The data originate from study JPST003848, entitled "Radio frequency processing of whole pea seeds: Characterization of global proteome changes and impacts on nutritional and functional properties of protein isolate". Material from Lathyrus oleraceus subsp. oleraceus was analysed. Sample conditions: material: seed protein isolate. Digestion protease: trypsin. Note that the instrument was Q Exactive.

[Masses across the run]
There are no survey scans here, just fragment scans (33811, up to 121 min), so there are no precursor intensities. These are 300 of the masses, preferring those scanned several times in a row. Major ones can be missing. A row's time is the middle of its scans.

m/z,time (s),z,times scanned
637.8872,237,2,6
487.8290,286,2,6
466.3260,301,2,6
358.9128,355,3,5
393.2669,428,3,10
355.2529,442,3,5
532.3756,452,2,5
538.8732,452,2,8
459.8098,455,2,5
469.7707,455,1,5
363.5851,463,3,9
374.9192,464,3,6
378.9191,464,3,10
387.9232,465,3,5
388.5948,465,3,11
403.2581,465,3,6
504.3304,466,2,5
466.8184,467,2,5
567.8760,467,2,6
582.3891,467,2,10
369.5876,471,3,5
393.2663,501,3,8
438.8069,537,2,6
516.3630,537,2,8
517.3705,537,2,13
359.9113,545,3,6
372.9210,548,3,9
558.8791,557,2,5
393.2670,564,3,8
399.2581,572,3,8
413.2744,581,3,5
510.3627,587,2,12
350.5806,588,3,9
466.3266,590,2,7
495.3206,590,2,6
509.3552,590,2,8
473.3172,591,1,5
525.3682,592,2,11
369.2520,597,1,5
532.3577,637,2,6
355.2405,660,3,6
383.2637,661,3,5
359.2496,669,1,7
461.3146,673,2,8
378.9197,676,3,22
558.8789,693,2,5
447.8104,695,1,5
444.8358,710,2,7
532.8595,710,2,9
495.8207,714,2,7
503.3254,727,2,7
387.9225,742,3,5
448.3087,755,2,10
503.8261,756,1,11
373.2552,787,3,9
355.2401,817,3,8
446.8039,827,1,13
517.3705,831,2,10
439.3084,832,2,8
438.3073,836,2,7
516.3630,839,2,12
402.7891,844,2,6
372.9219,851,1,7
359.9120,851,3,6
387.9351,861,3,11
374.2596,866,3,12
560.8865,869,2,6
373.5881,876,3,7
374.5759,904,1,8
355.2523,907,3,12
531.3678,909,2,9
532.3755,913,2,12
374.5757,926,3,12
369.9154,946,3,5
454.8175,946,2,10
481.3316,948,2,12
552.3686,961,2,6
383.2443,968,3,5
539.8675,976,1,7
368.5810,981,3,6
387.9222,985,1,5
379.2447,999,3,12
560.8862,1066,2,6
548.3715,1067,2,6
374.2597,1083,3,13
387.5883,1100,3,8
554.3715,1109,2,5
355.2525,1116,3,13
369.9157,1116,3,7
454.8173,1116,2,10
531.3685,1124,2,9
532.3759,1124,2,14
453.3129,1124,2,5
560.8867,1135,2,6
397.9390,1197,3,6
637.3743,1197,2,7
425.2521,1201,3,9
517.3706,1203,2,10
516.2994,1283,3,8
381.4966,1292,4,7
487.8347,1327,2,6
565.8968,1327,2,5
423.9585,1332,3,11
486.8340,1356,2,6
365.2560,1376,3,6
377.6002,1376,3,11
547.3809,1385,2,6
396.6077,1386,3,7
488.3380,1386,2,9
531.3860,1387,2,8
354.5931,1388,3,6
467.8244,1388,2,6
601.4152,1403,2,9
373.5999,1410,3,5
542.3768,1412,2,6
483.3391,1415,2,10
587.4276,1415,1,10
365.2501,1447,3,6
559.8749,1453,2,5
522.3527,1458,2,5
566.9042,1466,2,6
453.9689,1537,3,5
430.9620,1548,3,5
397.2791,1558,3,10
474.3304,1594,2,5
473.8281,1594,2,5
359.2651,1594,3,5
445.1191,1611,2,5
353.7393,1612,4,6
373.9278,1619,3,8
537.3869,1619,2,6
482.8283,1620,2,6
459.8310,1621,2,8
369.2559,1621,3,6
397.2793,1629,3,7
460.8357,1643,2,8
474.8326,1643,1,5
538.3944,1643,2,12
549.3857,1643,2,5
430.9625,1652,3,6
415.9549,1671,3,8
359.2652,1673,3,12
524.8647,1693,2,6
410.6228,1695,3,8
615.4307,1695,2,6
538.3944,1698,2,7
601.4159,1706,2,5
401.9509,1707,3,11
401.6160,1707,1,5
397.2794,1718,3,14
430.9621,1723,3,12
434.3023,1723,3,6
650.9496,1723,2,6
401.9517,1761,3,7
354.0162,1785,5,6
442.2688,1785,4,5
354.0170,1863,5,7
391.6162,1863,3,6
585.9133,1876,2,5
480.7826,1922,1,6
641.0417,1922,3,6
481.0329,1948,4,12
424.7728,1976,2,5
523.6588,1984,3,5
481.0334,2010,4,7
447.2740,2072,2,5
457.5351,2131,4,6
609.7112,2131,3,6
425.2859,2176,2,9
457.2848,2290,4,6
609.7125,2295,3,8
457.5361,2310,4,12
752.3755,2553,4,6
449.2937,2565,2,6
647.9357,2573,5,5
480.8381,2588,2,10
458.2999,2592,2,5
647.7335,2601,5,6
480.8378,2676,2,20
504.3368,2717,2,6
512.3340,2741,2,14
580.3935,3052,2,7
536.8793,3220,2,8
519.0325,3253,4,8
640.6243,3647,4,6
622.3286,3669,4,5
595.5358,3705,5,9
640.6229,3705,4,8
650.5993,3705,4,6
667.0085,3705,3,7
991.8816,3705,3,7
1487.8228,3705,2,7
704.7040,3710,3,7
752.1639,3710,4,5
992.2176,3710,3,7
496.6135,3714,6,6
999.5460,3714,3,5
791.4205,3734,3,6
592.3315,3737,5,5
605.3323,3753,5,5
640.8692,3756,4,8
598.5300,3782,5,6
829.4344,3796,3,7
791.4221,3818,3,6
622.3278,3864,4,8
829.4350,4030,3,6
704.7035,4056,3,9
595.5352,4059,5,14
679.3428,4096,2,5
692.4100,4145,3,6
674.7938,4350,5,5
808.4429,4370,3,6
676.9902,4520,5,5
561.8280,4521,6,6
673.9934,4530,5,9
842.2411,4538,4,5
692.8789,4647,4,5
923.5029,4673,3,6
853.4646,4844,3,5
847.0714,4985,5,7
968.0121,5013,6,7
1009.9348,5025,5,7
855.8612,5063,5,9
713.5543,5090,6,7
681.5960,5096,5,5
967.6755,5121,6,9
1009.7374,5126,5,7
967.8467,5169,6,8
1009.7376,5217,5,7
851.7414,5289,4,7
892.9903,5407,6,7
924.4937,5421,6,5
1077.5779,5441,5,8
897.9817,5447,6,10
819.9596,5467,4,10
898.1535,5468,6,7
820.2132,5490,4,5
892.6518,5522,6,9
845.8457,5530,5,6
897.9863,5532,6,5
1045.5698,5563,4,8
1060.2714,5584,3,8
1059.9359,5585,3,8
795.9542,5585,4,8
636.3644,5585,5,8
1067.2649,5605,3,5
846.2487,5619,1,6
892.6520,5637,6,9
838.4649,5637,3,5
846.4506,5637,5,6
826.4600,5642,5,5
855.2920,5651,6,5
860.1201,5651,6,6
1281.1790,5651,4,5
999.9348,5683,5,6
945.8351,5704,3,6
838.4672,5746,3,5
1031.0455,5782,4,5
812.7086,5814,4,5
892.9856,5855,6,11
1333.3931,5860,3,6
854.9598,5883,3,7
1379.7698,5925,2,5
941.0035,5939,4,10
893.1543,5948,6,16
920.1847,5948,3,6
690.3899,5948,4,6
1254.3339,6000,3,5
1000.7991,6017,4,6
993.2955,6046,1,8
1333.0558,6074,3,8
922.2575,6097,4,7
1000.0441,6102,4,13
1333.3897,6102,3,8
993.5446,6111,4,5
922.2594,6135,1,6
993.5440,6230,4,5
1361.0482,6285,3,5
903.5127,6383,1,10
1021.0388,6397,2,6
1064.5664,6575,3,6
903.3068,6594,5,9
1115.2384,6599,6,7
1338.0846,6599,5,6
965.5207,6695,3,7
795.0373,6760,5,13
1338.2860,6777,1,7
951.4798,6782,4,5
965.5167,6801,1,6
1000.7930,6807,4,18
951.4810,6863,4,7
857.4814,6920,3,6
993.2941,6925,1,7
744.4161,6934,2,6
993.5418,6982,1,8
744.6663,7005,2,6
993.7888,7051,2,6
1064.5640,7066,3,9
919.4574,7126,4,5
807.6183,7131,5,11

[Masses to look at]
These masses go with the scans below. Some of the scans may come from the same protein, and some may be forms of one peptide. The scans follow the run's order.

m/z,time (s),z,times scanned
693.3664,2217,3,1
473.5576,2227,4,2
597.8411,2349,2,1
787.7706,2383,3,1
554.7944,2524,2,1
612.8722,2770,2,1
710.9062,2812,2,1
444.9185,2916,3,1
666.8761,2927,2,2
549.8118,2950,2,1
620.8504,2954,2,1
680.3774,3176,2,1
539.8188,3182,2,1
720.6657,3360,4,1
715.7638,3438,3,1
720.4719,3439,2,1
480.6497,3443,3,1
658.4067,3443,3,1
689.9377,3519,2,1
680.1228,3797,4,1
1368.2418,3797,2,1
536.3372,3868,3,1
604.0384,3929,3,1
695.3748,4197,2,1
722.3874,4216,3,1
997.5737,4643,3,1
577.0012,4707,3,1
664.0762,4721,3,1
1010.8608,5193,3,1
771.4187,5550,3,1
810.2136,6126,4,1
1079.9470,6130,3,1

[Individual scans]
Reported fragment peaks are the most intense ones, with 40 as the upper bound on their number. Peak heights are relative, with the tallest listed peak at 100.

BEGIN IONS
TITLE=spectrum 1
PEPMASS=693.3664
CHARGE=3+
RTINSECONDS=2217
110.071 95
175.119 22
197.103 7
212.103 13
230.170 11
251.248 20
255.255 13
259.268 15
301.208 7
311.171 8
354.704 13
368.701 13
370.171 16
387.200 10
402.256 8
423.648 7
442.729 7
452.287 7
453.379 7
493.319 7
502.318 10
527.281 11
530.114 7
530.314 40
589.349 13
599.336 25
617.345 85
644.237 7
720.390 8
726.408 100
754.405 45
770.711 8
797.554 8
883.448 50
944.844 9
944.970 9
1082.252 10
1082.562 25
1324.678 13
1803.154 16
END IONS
Peak labels:
- 110.071: immonium H
- 175.119: y1
- 212.103: internal-PN
- 230.170: cleaved tag
- 301.208: b1
- 311.171: internal-PNV
- 368.701: b5-H2O²⁺
- 370.171: y3-NH3
- 387.200: y3
- 402.256: b2
- 502.318: a3
- 527.281: b8²⁺
- 530.314: b3
- 589.349: a4
- 599.336: b4-H2O
- 617.345: b4
- 726.408: a5
- 754.405: b5
- 883.448: b6
- 1082.562: y10
- 1324.678: y12
Candidates, best first: {"(tmt)-ATQSHELGPNVQSLPDR": "99%"}

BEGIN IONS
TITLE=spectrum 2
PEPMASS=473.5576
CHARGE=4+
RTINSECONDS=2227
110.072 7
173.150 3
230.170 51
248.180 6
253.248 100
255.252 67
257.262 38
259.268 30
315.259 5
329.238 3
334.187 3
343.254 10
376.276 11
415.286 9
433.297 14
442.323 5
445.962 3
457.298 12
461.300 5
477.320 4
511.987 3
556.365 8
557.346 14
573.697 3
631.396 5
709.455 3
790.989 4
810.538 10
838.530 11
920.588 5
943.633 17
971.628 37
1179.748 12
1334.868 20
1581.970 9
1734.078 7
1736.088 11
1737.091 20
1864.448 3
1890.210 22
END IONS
Peak labels:
- 230.170: cleaved tag
- 315.259: a1
- 343.254: b1
- 376.276: y1
- 442.323: b2
- 557.346: b3
- 709.455: y4-NH3
- 920.588: y6
- 943.633: a5
- 971.628: b5
- 1334.868: y8
Candidates, best first: {"(tmt)-LVDGK(tmt)PPPRPK(tmt)": "99%"}

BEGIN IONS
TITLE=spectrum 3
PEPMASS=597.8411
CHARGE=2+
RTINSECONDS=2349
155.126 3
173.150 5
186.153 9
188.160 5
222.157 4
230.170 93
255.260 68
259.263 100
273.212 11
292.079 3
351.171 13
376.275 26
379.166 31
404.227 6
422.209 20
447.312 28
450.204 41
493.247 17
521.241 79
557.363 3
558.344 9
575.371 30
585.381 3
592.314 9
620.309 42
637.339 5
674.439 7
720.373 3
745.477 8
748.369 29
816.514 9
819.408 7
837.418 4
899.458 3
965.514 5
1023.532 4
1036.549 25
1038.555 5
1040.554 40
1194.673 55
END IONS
Peak labels:
- 230.170: cleaved tag
- 351.171: a1
- 376.275: y1
- 379.166: b1
- 422.209: a2
- 447.312: y2
- 450.204: b2
- 493.247: a3
- 521.241: b3
- 557.363: y3-H2O
- 558.344: y3-NH3
- 575.371: y3
- 592.314: a4
- 620.309: b4
- 674.439: y4
- 720.373: a5
- 745.477: y5
- 748.369: b5
- 816.514: y6
- 819.408: b6
- 1194.673: precursor
Candidates, best first: {"[+229.1629]-C[+45.9877]AAVQAK[+229.1629]": "90%"}

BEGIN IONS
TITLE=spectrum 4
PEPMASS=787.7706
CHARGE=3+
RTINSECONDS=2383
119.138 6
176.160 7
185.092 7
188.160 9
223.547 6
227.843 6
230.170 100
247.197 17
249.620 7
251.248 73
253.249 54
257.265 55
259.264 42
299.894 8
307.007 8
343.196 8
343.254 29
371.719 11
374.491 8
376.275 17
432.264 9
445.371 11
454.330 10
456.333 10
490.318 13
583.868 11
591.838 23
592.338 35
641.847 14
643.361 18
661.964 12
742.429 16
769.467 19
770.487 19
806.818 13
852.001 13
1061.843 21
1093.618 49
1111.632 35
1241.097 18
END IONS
Peak labels: none
Candidates, best first: no confident match

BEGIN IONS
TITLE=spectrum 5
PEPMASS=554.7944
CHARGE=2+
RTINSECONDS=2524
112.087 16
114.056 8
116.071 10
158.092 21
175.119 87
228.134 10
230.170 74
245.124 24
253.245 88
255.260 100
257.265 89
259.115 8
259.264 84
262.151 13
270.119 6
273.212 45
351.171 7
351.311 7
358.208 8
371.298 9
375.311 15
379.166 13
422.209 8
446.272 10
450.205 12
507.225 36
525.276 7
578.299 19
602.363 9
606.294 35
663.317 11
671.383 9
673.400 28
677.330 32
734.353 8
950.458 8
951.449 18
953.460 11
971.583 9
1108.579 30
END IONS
Peak labels:
- 112.087: immonium R-NH3
- 158.092: y1-NH3
- 175.119: y1
- 228.134: internal-GVA
- 230.170: cleaved tag
- 273.212: a1
- 358.208: y3-NH3
- 422.209: a2
- 446.272: y4
- 450.205: b2
- 507.225: b3
- 602.363: y6
- 663.317: b5
- 734.353: b6
- 1108.579: precursor
Candidates, best first: {"[+229.1629]-AC[+45.9877]GGVASLR": "35%", "another sequence or form": "65%"}

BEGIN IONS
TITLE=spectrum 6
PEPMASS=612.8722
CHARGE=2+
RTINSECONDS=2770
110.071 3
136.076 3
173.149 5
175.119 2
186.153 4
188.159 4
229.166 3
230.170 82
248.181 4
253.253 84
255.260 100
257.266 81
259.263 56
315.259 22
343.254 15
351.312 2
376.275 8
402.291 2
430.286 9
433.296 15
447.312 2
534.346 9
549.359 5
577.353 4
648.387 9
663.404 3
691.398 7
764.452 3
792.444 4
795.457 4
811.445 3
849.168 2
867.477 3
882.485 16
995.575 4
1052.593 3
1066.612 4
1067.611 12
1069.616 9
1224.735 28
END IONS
Peak labels:
- 230.170: cleaved tag
- 315.259: a1
- 343.254: b1
- 376.275: y1
- 402.291: a2
- 430.286: b2
- 433.296: y2
- 534.346: y3
- 549.359: a3
- 577.353: b3
- 648.387: y4
- 663.404: a4
- 691.398: b4
- 764.452: a5
- 792.444: b5
- 795.457: y5
- 882.485: y6
- 1224.735: precursor
Candidates, best first: {"(tmt)-ISFNTGK(tmt)": "99%"}

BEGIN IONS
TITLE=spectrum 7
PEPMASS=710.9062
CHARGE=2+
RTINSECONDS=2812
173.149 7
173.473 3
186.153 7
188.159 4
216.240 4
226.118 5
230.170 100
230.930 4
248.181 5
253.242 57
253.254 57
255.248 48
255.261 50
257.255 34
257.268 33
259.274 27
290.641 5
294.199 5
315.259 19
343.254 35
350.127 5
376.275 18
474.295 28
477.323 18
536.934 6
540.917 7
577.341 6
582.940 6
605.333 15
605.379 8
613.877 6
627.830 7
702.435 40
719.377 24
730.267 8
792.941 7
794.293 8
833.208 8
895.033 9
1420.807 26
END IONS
Peak labels:
- 230.170: cleaved tag
- 315.259: a1
- 343.254: b1
- 376.275: y1
- 474.295: b2
- 477.323: y2
- 577.341: a3
- 605.333: b3
- 605.379: y3
- 702.435: y4
- 719.377: b4
- 1420.807: precursor
Candidates, best first: {"(tmt)-LMMNPQTK(tmt)": "99%"}

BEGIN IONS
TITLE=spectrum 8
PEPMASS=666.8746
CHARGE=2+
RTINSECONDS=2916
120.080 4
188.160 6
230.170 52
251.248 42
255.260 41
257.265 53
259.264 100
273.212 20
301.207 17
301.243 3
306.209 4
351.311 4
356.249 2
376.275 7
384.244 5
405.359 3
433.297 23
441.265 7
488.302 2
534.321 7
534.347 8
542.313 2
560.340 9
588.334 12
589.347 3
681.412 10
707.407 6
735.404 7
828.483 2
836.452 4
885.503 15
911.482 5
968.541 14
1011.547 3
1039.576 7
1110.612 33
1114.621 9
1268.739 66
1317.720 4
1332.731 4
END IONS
Peak labels:
- 120.080: immonium F
- 230.170: cleaved tag
- 273.212: a1
- 301.207: b1
- 376.275: y1
- 384.244: b2-CH4SO
- 433.297: y2
- 441.265: b3-CH4SO
- 534.347: y3
- 588.334: b4-CH4SO
- 681.412: y4
- 735.404: b5-CH4SO
- 828.483: y5
- 836.452: b6-CH4SO
- 885.503: y6
- 968.541: y7-CH4SO
- 1332.731: precursor
Candidates, best first: {"(tmt)-AM(ox)GFFTGK(tmt)": "99%"}

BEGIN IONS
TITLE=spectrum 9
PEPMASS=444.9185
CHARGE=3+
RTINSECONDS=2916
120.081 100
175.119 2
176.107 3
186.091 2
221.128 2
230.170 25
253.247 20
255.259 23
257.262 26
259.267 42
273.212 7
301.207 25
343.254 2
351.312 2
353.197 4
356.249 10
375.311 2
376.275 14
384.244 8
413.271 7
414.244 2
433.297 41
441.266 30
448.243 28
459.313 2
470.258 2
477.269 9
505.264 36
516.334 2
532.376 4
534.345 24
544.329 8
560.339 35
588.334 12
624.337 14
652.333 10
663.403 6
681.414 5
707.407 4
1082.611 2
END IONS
The same neutral mass as scan 8, at another charge and at about the same time. Recurring here: that scan's b1, y1, y2, y3 and y4.
Peak labels:
- 120.081: immonium F
- 230.170: cleaved tag
- 273.212: a1
- 301.207: b1
- 376.275: y1
- 384.244: b2-CH4SO
- 433.297: y2
- 441.266: b3-CH4SO
- 448.243: b2
- 477.269: a3
- 505.264: b3
- 516.334: y3-H2O
- 534.345: y3
- 588.334: b4-CH4SO
- 624.337: a4
- 652.333: b4
- 663.403: y4-H2O
- 681.414: y4
Candidates, best first: {"(tmt)-AM(ox)GFFTGK(tmt)": "99%"}

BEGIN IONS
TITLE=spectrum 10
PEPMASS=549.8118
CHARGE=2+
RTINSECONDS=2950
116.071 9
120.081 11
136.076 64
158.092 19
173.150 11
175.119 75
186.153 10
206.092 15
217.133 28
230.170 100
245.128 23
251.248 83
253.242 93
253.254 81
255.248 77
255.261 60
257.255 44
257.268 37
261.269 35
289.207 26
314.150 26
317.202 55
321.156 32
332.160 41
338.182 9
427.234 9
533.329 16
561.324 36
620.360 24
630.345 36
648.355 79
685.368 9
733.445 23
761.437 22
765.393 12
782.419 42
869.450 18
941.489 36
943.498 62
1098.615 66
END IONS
Peak labels:
- 120.081: immonium F
- 136.076: immonium Y
- 158.092: y1-NH3
- 175.119: y1
- 230.170: cleaved tag
- 289.207: a1
- 314.150: internal-PFS-H2O
- 317.202: b1
- 321.156: y2-NH3
- 332.160: internal-PFS
- 338.182: y2
- 533.329: a3
- 561.324: b3
- 620.360: a4
- 630.345: b4-H2O
- 648.355: b4
- 685.368: y5
- 733.445: a5
- 761.437: b5
- 765.393: y6-NH3
- 782.419: y6
- 1098.615: precursor
Candidates, best first: {"(tmt)-SPFSLYR": "99%"}

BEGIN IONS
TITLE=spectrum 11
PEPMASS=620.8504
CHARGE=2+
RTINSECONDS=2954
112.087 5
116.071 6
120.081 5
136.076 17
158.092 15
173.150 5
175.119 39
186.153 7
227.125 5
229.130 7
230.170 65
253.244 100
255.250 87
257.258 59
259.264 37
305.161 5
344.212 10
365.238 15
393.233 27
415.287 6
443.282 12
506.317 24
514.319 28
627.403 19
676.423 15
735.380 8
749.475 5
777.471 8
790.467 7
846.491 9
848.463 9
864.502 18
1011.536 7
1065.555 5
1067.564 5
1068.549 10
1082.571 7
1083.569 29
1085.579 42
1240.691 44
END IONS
Peak labels:
- 112.087: immonium R-NH3
- 136.076: immonium Y
- 158.092: y1-NH3
- 175.119: y1
- 229.130: y2-NH3
- 230.170: cleaved tag
- 365.238: a1
- 393.233: b1
- 506.317: b2
- 676.423: b4
- 735.380: y7
- 749.475: a5
- 777.471: b5
- 846.491: b6-H2O
- 848.463: y8
- 864.502: b6
- 1240.691: precursor
Candidates, best first: {"(tmt)-YLLGTSMAR": "99%"}

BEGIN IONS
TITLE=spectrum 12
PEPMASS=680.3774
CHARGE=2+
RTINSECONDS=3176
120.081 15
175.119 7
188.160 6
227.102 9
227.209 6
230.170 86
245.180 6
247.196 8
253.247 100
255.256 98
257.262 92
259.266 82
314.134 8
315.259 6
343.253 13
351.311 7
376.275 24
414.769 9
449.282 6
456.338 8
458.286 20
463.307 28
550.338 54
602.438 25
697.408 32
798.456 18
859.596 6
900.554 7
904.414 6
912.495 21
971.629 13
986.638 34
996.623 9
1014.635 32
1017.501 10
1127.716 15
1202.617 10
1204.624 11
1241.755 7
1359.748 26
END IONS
Peak labels:
- 120.081: immonium F
- 175.119: y1
- 230.170: cleaved tag
- 315.259: a1
- 343.253: b1
- 456.338: b2
- 904.414: y8
- 1017.501: y9
- 1359.748: precursor
Candidates, best first: {"(tmt)-LIYSSAFSSR": "90%"}

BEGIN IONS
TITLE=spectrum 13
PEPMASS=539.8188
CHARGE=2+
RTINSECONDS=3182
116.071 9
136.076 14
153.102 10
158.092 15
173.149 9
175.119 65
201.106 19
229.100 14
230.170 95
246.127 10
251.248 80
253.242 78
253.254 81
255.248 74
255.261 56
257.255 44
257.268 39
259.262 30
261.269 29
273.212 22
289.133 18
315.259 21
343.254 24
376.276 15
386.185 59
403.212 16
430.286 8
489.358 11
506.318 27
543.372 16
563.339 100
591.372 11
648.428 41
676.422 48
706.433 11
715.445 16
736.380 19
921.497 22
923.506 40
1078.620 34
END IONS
Peak labels:
- 136.076: immonium Y
- 158.092: y1-NH3
- 175.119: y1
- 230.170: cleaved tag
- 289.133: y2-NH3
- 315.259: a1
- 343.254: b1
- 386.185: y3-NH3
- 403.212: y3
- 506.318: b2
- 563.339: b3
- 648.428: a4
- 676.422: b4
- 736.380: y6
- 1078.620: precursor
Candidates, best first: {"(tmt)-LYGLPMR": "95%"}

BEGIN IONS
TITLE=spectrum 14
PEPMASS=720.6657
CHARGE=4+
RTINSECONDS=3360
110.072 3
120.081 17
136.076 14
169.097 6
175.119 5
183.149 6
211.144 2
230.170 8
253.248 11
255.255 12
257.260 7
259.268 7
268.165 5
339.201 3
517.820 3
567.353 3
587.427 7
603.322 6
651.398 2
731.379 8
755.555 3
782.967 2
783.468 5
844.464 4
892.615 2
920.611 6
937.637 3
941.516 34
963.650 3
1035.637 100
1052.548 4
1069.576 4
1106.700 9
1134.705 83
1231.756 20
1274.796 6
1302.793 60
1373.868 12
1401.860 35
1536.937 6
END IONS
Peak labels:
- 110.072: immonium H
- 120.081: immonium F
- 136.076: immonium Y
- 169.097: internal-PA
- 175.119: y1
- 183.149: internal-PI-CO
- 211.144: internal-PI
- 230.170: cleaved tag
- 268.165: internal-VPA
- 339.201: internal-QPI
- 587.427: b1
- 603.322: y5
- 731.379: y6
- 755.555: a3
- 782.967: b10²⁺
- 844.464: y7
- 892.615: a4
- 920.611: b4
- 941.516: y8
- 1035.637: b5
- 1052.548: y9-NH3
- 1069.576: y9
- 1134.705: b6
- 1231.756: b7
- 1274.796: a8
- 1302.793: b8
- 1373.868: a9
- 1401.860: b9
Candidates, best first: {"(tmt)-K(tmt)PVHDVPAVYFVQPIQSNVQR": "99%"}

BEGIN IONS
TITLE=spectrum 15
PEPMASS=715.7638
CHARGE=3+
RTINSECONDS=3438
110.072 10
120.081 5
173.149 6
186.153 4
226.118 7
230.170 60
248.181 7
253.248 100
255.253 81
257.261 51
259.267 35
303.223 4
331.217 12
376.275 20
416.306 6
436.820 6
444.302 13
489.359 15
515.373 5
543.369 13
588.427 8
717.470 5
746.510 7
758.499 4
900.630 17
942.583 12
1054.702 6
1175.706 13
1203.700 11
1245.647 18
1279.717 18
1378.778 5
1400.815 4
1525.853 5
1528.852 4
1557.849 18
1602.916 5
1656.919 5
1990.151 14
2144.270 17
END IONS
Peak labels:
- 230.170: cleaved tag
- 303.223: a1
- 331.217: b1
- 376.275: y1
- 416.306: a2
- 444.302: b2
- 489.359: y2
- 515.373: a3
- 543.369: b3
- 588.427: y3
- 717.470: y4
- 900.630: b4
- 942.583: y6
- 1054.702: b6
- 1175.706: a7
- 1203.700: b7
- 1245.647: y9
- 1557.849: b10
- 1602.916: y10
- 1656.919: b11
Candidates, best first: {"[+229.1629]-TIVK[+229.1629]PGC[+45.9877]PQEVLK[+229.1629]": "90%"}

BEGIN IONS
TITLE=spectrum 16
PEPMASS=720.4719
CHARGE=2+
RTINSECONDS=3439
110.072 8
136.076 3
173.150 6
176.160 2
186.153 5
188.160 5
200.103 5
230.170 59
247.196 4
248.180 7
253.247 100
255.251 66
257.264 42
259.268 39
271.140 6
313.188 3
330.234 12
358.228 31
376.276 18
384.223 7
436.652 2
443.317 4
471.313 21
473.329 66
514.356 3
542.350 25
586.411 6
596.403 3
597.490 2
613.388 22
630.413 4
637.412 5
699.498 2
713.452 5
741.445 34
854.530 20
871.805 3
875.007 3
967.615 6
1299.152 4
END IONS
Peak labels:
- 200.103: internal-AQ
- 230.170: cleaved tag
- 271.140: internal-AAQ
- 313.188: internal-AQL
- 330.234: a1
- 358.228: b1
- 376.276: y1
- 384.223: internal-LAAQ
- 443.317: a2
- 471.313: b2
- 473.329: y2
- 514.356: a3
- 542.350: b3
- 586.411: y3
- 613.388: b4
- 699.498: y4
- 713.452: a5
- 741.445: b5
- 854.530: b6
- 967.615: b7
Candidates, best first: {"(tmt)-QLAAQLIPK(tmt)": "99%"}

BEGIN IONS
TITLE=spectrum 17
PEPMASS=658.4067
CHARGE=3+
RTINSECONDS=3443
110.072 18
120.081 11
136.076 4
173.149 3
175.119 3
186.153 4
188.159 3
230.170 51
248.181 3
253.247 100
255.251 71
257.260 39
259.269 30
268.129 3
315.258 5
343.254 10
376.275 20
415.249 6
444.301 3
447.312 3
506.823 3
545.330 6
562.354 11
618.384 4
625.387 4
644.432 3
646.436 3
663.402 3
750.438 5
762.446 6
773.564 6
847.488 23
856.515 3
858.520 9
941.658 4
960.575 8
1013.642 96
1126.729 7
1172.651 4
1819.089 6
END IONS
Peak labels:
- 230.170: cleaved tag
- 315.258: a1
- 343.254: b1
- 376.275: y1
- 444.301: b2
- 545.330: y2-NH3
- 562.354: y2
- 663.402: y3
- 750.438: y4
- 773.564: a3
- 847.488: y5
- 960.575: y6
- 1013.642: b5
- 1126.729: b6
- 1172.651: y8
Candidates, best first: {"(tmt)-LTK(tmt)PDIPSTWK(tmt)": "99%"}

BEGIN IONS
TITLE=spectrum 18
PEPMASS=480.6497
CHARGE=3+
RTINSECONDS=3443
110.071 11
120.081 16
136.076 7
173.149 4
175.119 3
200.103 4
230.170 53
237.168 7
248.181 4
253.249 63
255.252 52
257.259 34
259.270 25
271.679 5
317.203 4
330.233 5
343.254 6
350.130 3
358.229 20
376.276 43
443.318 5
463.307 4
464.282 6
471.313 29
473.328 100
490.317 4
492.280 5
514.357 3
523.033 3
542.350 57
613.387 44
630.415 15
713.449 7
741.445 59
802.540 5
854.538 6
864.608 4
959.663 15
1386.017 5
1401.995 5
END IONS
Same neutral mass as scan 16, at another charge and at about the same time. Shared peaks include scan 16's b1, b2, b3, b4, b5, y1 and y2.
Peak labels:
- 200.103: internal-AQ
- 230.170: cleaved tag
- 237.168: y2²⁺
- 330.233: a1
- 358.229: b1
- 376.276: y1
- 443.318: a2
- 471.313: b2
- 473.328: y2
- 514.357: a3
- 542.350: b3
- 613.387: b4
- 713.449: a5
- 741.445: b5
Candidates, best first: {"(tmt)-QLAAQLIPK(tmt)": "99%"}

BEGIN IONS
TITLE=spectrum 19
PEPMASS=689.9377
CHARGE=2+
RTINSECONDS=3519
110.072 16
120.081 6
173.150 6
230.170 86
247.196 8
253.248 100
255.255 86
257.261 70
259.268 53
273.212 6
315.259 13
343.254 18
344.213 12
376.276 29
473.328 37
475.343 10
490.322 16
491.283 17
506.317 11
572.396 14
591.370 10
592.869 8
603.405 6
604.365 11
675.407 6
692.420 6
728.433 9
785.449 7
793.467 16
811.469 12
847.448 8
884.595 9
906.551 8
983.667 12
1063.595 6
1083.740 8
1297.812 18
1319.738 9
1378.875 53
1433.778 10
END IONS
Peak labels:
- 230.170: cleaved tag
- 315.259: a1
- 343.254: b1
- 376.276: y1
- 473.328: y2
- 506.317: b2
- 692.420: b4
- 793.467: b5
- 906.551: b6
- 1378.875: precursor
Candidates, best first: {"(tmt)-IYSVTLPK(tmt)": "99%"}

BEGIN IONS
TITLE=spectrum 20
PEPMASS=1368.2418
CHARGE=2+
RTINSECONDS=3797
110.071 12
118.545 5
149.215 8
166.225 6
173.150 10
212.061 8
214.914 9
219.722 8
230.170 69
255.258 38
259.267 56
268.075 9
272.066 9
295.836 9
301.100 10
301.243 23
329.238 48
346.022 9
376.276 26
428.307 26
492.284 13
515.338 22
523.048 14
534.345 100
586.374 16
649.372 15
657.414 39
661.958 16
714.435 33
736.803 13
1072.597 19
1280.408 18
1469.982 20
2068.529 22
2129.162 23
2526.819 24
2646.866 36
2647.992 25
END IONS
Peak labels:
- 110.071: immonium H
- 230.170: cleaved tag
- 301.243: a1
- 329.238: b1
- 376.276: y1
- 428.307: b2
- 515.338: b3
- 534.345: y3
- 586.374: b4
- 649.372: y4
- 657.414: b5
- 714.435: b6
- 1072.597: b9
Candidates, best first: {"(tmt)-VVSAAGWTATHYATQLTVDGTK(tmt)": "90%"}

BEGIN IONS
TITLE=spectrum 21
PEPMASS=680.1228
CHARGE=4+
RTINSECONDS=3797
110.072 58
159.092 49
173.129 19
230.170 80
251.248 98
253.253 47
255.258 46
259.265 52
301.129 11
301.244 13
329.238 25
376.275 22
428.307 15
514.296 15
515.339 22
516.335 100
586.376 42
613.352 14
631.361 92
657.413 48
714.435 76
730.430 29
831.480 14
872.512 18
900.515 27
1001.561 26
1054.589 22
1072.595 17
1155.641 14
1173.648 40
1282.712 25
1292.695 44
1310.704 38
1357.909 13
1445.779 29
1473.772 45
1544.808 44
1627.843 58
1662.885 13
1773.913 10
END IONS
Relative to scan 20, the neutral mass is about 18.01 Da lighter. Shared peaks include scan 20's b1, b2, b3, b4, b5, b6, b9 and y1. Moved by the same mass: scan 20's y3 to 516.335, y4 to 631.361.
Peak labels:
- 110.072: immonium H
- 159.092: immonium W
- 230.170: cleaved tag
- 301.129: internal-HY
- 301.244: a1
- 329.238: b1
- 376.275: y1
- 428.307: b2
- 515.339: b3
- 516.335: y3
- 586.376: b4
- 613.352: y4-H2O
- 631.361: y4
- 657.413: b5
- 714.435: b6
- 730.430: y5
- 831.480: y6
- 900.515: b7
- 1001.561: b8
- 1054.589: b9-H2O
- 1072.595: b9
- 1155.641: b10-H2O
- 1173.648: b10
- 1282.712: a11
- 1292.695: b11-H2O
- 1310.704: b11
- 1445.779: a12
- 1473.772: b12
- 1544.808: b13
- 1627.843: b14-H2O
- 1773.913: b15
Candidates, best first: {"(tmt)-VVSAAGWTATHYATQLTVDGT(-h2o)K(tmt)": "85%", "another sequence or form": "15%"}

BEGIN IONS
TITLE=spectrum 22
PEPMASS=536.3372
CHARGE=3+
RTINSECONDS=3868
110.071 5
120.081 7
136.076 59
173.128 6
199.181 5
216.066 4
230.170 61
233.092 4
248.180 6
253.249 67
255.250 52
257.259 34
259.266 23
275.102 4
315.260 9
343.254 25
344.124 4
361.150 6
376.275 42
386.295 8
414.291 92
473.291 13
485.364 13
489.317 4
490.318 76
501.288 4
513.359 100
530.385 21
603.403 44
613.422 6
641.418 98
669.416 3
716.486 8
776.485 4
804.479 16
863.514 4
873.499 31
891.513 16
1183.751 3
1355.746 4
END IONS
Peak labels:
- 136.076: immonium Y
- 230.170: cleaved tag
- 315.260: a1
- 343.254: b1
- 376.275: y1
- 386.295: a2
- 414.291: b2
- 473.291: y2-NH3
- 485.364: a3
- 490.318: y2
- 513.359: b3
- 603.403: y3
- 613.422: a4
- 641.418: b4
- 716.486: y4
- 776.485: a5
- 804.479: b5
- 863.514: a6
- 873.499: b6-H2O
- 891.513: b6
Candidates, best first: {"(tmt)-LAVQYSLLNK(tmt)": "99%"}

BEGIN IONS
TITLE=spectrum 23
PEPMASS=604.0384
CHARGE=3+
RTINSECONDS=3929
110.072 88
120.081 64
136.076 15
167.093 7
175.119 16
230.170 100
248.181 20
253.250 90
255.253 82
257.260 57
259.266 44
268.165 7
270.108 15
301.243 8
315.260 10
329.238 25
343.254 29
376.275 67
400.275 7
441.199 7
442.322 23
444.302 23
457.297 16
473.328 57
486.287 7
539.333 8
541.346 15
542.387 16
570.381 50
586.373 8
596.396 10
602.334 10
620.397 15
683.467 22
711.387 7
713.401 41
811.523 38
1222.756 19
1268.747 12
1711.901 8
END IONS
Peak labels:
- 110.072: immonium H
- 120.081: immonium F
- 230.170: cleaved tag
- 315.260: a1
- 343.254: b1
- 376.275: y1
- 400.275: b2
- 457.297: b3
- 473.328: y2
- 542.387: a4
- 570.381: b4
- 620.397: y3
- 683.467: b5
- 811.523: b6
Candidates, best first: {"(tmt)-LGGLLQHEIFPK(tmt)": "99%"}

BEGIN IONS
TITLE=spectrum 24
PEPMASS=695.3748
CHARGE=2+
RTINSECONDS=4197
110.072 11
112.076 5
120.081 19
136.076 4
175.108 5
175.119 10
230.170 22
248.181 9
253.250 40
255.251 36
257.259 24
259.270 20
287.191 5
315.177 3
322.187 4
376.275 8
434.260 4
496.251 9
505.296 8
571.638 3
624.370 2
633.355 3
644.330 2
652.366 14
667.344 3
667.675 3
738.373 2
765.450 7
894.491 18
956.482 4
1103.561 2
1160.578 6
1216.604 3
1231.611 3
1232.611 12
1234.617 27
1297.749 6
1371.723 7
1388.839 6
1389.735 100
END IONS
Peak labels:
- 120.081: immonium F
- 175.119: y1
- 230.170: cleaved tag
- 287.191: b1
- 434.260: b2
- 496.251: y4
- 505.296: b3
- 624.370: a4
- 652.366: b4
- 738.373: y6
- 765.450: b5
- 894.491: b6
- 956.482: y8
- 1103.561: y9
- 1389.735: precursor
Candidates, best first: {"(tmt)-GFAFLEFSSR": "99%"}

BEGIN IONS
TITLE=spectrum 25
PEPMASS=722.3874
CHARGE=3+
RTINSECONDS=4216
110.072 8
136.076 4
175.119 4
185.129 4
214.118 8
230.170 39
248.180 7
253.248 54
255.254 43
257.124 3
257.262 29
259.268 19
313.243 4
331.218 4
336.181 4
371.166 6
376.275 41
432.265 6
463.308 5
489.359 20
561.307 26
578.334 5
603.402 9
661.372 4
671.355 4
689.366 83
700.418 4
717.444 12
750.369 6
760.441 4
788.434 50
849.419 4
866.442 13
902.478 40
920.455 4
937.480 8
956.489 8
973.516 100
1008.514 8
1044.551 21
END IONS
Peak labels:
- 185.129: internal-AL
- 214.118: internal-VN
- 230.170: cleaved tag
- 257.124: internal-NAA
- 331.218: b1
- 376.275: y1
- 432.265: b2
- 489.359: y2
- 561.307: b3
- 603.402: y3
- 661.372: a4
- 671.355: b4-H2O
- 689.366: b4
- 700.418: y4-NH3
- 717.444: y4
- 760.441: a5
- 788.434: b5
- 849.419: y5-NH3
- 866.442: y5
- 902.478: b6
- 920.455: y6-NH3
- 937.480: y6
- 956.489: b7-NH3
- 973.516: b7
- 1008.514: y7
- 1044.551: b8
Candidates, best first: {"[+229.1629]-TTEQVNAALAAC[+45.9877]NNLK[+229.1629]": "90%"}

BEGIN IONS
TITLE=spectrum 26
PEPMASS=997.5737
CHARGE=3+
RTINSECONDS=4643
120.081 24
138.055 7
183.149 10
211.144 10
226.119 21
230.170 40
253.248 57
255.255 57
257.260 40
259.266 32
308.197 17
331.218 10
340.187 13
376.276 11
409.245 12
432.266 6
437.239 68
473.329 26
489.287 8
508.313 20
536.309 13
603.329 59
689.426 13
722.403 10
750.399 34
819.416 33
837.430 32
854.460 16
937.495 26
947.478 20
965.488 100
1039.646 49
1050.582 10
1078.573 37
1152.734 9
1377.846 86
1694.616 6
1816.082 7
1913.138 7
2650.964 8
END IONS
Peak labels:
- 120.081: immonium F
- 183.149: internal-LP-CO
- 211.144: internal-LP
- 226.119: internal-PQ
- 230.170: cleaved tag
- 308.197: internal-LPP
- 331.218: b1
- 340.187: internal-PLE
- 376.276: y1
- 432.266: b2
- 437.239: internal-PPLE
- 473.329: y2
- 489.287: b3
- 536.309: internal-PPLEV
- 603.329: b4
- 689.426: y10²⁺
- 722.403: a5
- 750.399: b5
- 819.416: b6-H2O
- 837.430: b6
- 937.495: a7
- 947.478: b7-H2O
- 965.488: b7
- 1039.646: y7
- 1050.582: a8
- 1078.573: b8
- 1152.734: y8
- 1377.846: y10
- 1816.082: y14
- 1913.138: y15
Candidates, best first: {"(tmt)-TTGNFSQLPPLEVPQLPEALRPK(tmt)": "99%"}

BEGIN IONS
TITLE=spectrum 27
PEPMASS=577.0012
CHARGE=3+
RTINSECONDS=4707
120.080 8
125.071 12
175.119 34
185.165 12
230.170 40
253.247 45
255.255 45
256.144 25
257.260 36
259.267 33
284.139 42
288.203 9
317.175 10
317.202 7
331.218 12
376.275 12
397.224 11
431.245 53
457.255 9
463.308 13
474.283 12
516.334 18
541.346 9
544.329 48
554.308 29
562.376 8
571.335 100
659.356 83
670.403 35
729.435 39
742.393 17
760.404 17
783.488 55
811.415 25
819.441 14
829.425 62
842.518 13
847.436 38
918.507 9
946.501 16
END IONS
Peak labels:
- 175.119: y1
- 230.170: cleaved tag
- 256.144: internal-PW-CO
- 284.139: internal-PW
- 288.203: y2
- 317.202: b1
- 397.224: internal-PWL
- 431.245: b3
- 457.255: y3-NH3
- 474.283: y3
- 516.334: a4
- 544.329: b4
- 554.308: y4-NH3
- 571.335: y4
- 659.356: b5
- 670.403: y5
- 742.393: b6-H2O
- 760.404: b6
- 783.488: y6
- 819.441: a7
- 829.425: b7-H2O
- 847.436: b7
- 918.507: a8
- 946.501: b8
Candidates, best first: {"(tmt)-SGGLDTSVIVPWLR": "99%"}

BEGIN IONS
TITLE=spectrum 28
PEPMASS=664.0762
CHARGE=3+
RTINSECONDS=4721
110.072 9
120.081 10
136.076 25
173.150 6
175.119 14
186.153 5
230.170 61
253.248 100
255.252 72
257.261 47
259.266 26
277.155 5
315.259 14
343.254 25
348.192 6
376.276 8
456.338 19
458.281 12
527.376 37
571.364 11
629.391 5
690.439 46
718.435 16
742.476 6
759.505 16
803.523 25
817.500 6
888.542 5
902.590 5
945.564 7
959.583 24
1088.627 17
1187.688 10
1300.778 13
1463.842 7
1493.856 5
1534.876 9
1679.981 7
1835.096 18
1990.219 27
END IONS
Peak labels:
- 136.076: immonium Y
- 175.119: y1
- 230.170: cleaved tag
- 277.155: internal-YL
- 315.259: a1
- 343.254: b1
- 348.192: internal-LAY
- 456.338: b2
- 527.376: b3
- 629.391: y3-NH3
- 690.439: b4
- 742.476: y4-NH3
- 759.505: y4
- 803.523: b5
- 888.542: y5
- 902.590: b6
- 959.583: y6
- 1088.627: y7
- 1187.688: y8
- 1300.778: y9
- 1463.842: y10
- 1534.876: y11
- 1990.219: precursor
Candidates, best first: {"(tmt)-LLAYLVEAEINK(tmt)R": "99%"}

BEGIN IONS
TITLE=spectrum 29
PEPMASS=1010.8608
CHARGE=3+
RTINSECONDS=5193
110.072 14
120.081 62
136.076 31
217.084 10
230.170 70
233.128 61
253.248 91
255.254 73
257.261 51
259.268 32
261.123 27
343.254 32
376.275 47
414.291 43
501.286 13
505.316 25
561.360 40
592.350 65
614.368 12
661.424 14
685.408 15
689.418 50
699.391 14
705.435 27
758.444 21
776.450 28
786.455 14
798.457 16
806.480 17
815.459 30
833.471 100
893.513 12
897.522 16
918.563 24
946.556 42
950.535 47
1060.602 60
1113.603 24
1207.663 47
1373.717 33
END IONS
Peak labels:
- 120.081: immonium F
- 136.076: immonium Y
- 217.084: internal-DT
- 230.170: cleaved tag
- 233.128: internal-PY-CO
- 261.123: internal-PY
- 343.254: b1
- 376.275: y1
- 414.291: b2
- 505.316: y2
- 561.360: b3
- 592.350: y3
- 661.424: a4
- 689.418: b4
- 705.435: y4
- 758.444: b5-H2O
- 776.450: b5
- 806.480: y5
- 815.459: b6-H2O
- 833.471: b6
- 893.513: y6
- 918.563: a7
- 946.556: b7
- 950.535: y7
- 1060.602: b8
- 1113.603: y8
- 1207.663: b9
- 1373.717: y10
Candidates, best first: {"(tmt)-LAFQSGINFFDTSPYYGSTLSEK(tmt)": "99%"}

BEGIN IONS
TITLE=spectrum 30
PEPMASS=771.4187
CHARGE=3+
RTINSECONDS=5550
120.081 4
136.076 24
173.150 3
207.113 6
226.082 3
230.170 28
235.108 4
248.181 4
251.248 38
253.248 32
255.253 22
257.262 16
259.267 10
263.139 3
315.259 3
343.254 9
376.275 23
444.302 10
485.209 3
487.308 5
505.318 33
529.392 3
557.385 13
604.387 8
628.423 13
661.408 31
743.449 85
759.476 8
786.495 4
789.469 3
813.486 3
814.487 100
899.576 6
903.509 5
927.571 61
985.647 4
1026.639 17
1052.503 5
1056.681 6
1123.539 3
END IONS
Peak labels:
- 136.076: immonium Y
- 207.113: internal-YA-CO
- 230.170: cleaved tag
- 235.108: internal-YA
- 263.139: internal-VY
- 315.259: a1
- 343.254: b1
- 376.275: y1
- 444.302: b2
- 487.308: y2-H2O
- 505.318: y2
- 529.392: a3
- 557.385: b3
- 604.387: y3
- 628.423: b4
- 661.408: y4
- 743.449: b5
- 786.495: a6
- 789.469: y5
- 814.487: b6
- 899.576: a7
- 903.509: y6
- 927.571: b7
- 1026.639: b8
- 1052.503: y7
- 1123.539: y8
Candidates, best first: {"[+229.1629]-LTLADALVYAC[+45.9877]NQGVEK[+229.1629]": "90%"}

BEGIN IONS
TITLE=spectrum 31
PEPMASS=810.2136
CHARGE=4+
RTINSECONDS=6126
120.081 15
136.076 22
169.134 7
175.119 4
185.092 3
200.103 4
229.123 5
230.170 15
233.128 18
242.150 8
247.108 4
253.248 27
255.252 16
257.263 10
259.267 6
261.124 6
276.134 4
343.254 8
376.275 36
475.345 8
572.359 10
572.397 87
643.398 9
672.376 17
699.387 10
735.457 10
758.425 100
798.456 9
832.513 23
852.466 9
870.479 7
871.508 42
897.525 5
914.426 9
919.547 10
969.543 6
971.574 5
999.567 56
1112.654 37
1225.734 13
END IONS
Peak labels:
- 120.081: immonium F
- 136.076: immonium Y
- 185.092: internal-SP
- 200.103: internal-QA
- 230.170: cleaved tag
- 233.128: internal-PY-CO
- 242.150: internal-IQ
- 261.124: internal-PY
- 276.134: internal-FQ
- 343.254: b1
- 376.275: y1
- 475.345: y2
- 572.359: b3
- 572.397: y3
- 643.398: b4
- 699.387: y22⁴⁺
- 735.457: y4
- 758.425: b5
- 832.513: y5
- 871.508: b6
- 919.547: y6
- 971.574: a7
- 999.567: b7
- 1112.654: b8
- 1225.734: b9
Candidates, best first: {"(tmt)-ITQADIQLLLFQETAQYLSPYPVK(tmt)": "99%"}

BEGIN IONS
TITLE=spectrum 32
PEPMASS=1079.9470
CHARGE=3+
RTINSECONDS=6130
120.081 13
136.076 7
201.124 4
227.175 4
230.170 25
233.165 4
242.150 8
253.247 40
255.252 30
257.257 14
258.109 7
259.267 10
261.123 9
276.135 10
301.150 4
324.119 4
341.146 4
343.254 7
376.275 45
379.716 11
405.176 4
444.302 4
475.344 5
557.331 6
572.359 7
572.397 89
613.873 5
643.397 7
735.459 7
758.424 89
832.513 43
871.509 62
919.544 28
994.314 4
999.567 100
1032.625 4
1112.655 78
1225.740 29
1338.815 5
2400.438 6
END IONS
The same neutral mass as scan 31, at another charge and at about the same time. Shared peaks include that scan's b8, b9, y1, y2, y3, y4, y5 and y6.
Peak labels:
- 120.081: immonium F
- 136.076: immonium Y
- 201.124: internal-LS
- 227.175: internal-LL
- 230.170: cleaved tag
- 242.150: internal-IQ
- 258.109: internal-QE
- 261.123: internal-PY
- 276.135: internal-FQ
- 301.150: internal-TQA
- 343.254: b1
- 376.275: y1
- 405.176: internal-FQE
- 444.302: b2
- 475.344: y2
- 572.359: b3
- 572.397: y3
- 643.397: b4
- 735.459: y4
- 758.424: b5
- 832.513: y5
- 871.509: b6
- 919.544: y6
- 999.567: b7
- 1032.625: y7
- 1112.655: b8
- 1225.740: b9
- 1338.815: b10
Candidates, best first: {"(tmt)-ITQADIQLLLFQETAQYLSPYPVK(tmt)": "99%"}

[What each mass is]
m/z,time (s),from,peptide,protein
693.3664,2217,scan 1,(tmt)-ATQSHELGPNVQSLPDR,Seed biotin-containing protein SBP65 (A0A9D4X1H4)
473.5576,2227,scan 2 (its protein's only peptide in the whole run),(tmt)-LVDGK(tmt)PPPRPK(tmt),Eukaryotic translation initiation factor 3 subunit D (A0A9D4XPX7) (rests on one peptide)
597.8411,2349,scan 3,[+229.1629]-C[+45.9877]AAVQAK[+229.1629],Seed biotin-containing protein SBP65 (A0A9D4X1H4)
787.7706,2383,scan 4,not assigned,-
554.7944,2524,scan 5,[+229.1629]-AC[+45.9877]GGVASLR (only a guess),-
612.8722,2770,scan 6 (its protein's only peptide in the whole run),(tmt)-ISFNTGK(tmt),Hydroxyisourate hydrolase (A0A9D5AV60) (rests on one peptide)
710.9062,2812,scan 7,(tmt)-LMMNPQTK(tmt),RRM domain-containing protein (A0A9D4XKW7)
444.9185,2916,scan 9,(tmt)-AM(ox)GFFTGK(tmt),Late embryogenesis abundant protein ECP63-like domain-containing protein (A0A9D4XRX4)
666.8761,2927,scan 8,(tmt)-AM(ox)GFFTGK(tmt),Late embryogenesis abundant protein ECP63-like domain-containing protein (A0A9D4XRX4)
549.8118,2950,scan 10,(tmt)-SPFSLYR,argininosuccinate synthase (A0A9D4XBQ5)
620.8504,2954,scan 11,(tmt)-YLLGTSMAR,argininosuccinate synthase (A0A9D4XBQ5)
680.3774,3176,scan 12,(tmt)-LIYSSAFSSR,Plastid-lipid-associated protein 6 (A0A9D5A532)
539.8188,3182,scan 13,(tmt)-LYGLPMR,argininosuccinate synthase (A0A9D4XBQ5)
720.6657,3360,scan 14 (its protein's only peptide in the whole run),(tmt)-K(tmt)PVHDVPAVYFVQPIQSNVQR,Vesicle trafficking between the ER and Golgi (A0A9D4VLP3) (rests on one peptide)
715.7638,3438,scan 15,[+229.1629]-TIVK[+229.1629]PGC[+45.9877]PQEVLK[+229.1629],PFP-ALPHA
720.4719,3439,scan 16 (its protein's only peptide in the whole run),(tmt)-QLAAQLIPK(tmt),Apoptosis inhibitor 5 (A0A9D4VMM3) (rests on one peptide)
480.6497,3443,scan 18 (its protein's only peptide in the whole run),(tmt)-QLAAQLIPK(tmt),Apoptosis inhibitor 5 (A0A9D4VMM3) (rests on one peptide)
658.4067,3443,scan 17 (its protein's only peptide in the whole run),(tmt)-LTK(tmt)PDIPSTWK(tmt),NADP-dependent oxidoreductase domain-containing protein (A0A9D4VZQ0) (rests on one peptide)
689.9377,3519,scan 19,(tmt)-IYSVTLPK(tmt),Dolichyl-diphosphooligosaccharide--protein glycosyltransferase subunit 1 (A0A9D4WIR9)
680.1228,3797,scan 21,(tmt)-VVSAAGWTATHYATQLTVDGT(-h2o)K(tmt),Seed biotin-containing protein SBP65 (A0A9D4X1H4)
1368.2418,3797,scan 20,(tmt)-VVSAAGWTATHYATQLTVDGTK(tmt),Seed biotin-containing protein SBP65 (A0A9D4X1H4)
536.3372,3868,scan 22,(tmt)-LAVQYSLLNK(tmt),NADP-dependent oxidoreductase domain-containing protein (A0A9D4ZWC9)
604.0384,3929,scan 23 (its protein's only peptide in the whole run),(tmt)-LGGLLQHEIFPK(tmt),Voltage-dependent anion-selective channel protein 2 (A0A9D4YH14) (rests on one peptide)
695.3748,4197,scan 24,(tmt)-GFAFLEFSSR,RRM domain-containing protein (A0A9D4XKW7)
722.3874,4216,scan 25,[+229.1629]-TTEQVNAALAAC[+45.9877]NNLK[+229.1629],PFP-ALPHA
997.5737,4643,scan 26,(tmt)-TTGNFSQLPPLEVPQLPEALRPK(tmt),Plastid-lipid-associated protein 6 (A0A9D5A532)
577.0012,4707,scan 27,(tmt)-SGGLDTSVIVPWLR,argininosuccinate synthase (A0A9D4XBQ5)
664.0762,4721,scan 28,(tmt)-LLAYLVEAEINK(tmt)R,PFP-ALPHA
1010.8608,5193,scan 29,(tmt)-LAFQSGINFFDTSPYYGSTLSEK(tmt),NADP-dependent oxidoreductase domain-containing protein (A0A9D4ZWC9)
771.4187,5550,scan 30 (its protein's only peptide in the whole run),[+229.1629]-LTLADALVYAC[+45.9877]NQGVEK[+229.1629],Cytosol aminopeptidase domain-containing protein (A0A9D4X719) (rests on one peptide)
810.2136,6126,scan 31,(tmt)-ITQADIQLLLFQETAQYLSPYPVK(tmt),Dolichyl-diphosphooligosaccharide--protein glycosyltransferase subunit 1 (A0A9D4WIR9)
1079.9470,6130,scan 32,(tmt)-ITQADIQLLLFQETAQYLSPYPVK(tmt),Dolichyl-diphosphooligosaccharide--protein glycosyltransferase subunit 1 (A0A9D4WIR9)

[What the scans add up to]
- Scans 1, 3, 20 and 21: 3 peptides of Seed biotin-containing protein SBP65 (KIW84_057599, A0A9D4X1H4). These scans cover residues 73-89, 366-372 and 389-410 of its 584 residues.
- Scans 7 and 24: 2 peptides of RRM domain-containing protein (KIW84_046292, A0A9D4XKW7). These scans cover residues 247-254 and 341-350 of its 800 residues.
- Scans 10, 11, 13 and 27: 4 peptides of argininosuccinate synthase (KIW84_042023, A0A9D4XBQ5). These scans cover residues 88-101, 165-173, 434-440 and 463-469 of its 478 residues.
- Scans 12 and 26: 2 peptides of Plastid-lipid-associated protein 6 (KIW84_063637, A0A9D5A532). These scans cover residues 129-138 and 217-239 of its 272 residues.
- Scans 15, 25 and 28: 3 peptides of Pyrophosphate--fructose 6-phosphate 1-phosphotransferase subunit alpha (PFP-ALPHA, A0A9D4WAF6). These scans cover residues 165-180, 398-410 and 578-590 of its 616 residues.
- Scans 19, 31 and 32: 2 peptides of Dolichyl-diphosphooligosaccharide--protein glycosyltransferase subunit 1 (KIW84_050278, A0A9D4WIR9). These scans cover residues 134-141 and 168-191 of its 637 residues.
- Scans 22 and 29: 2 peptides of NADP-dependent oxidoreductase domain-containing protein (KIW84_072694, A0A9D4ZWC9). These scans cover residues 44-66 and 253-262 of its 317 residues.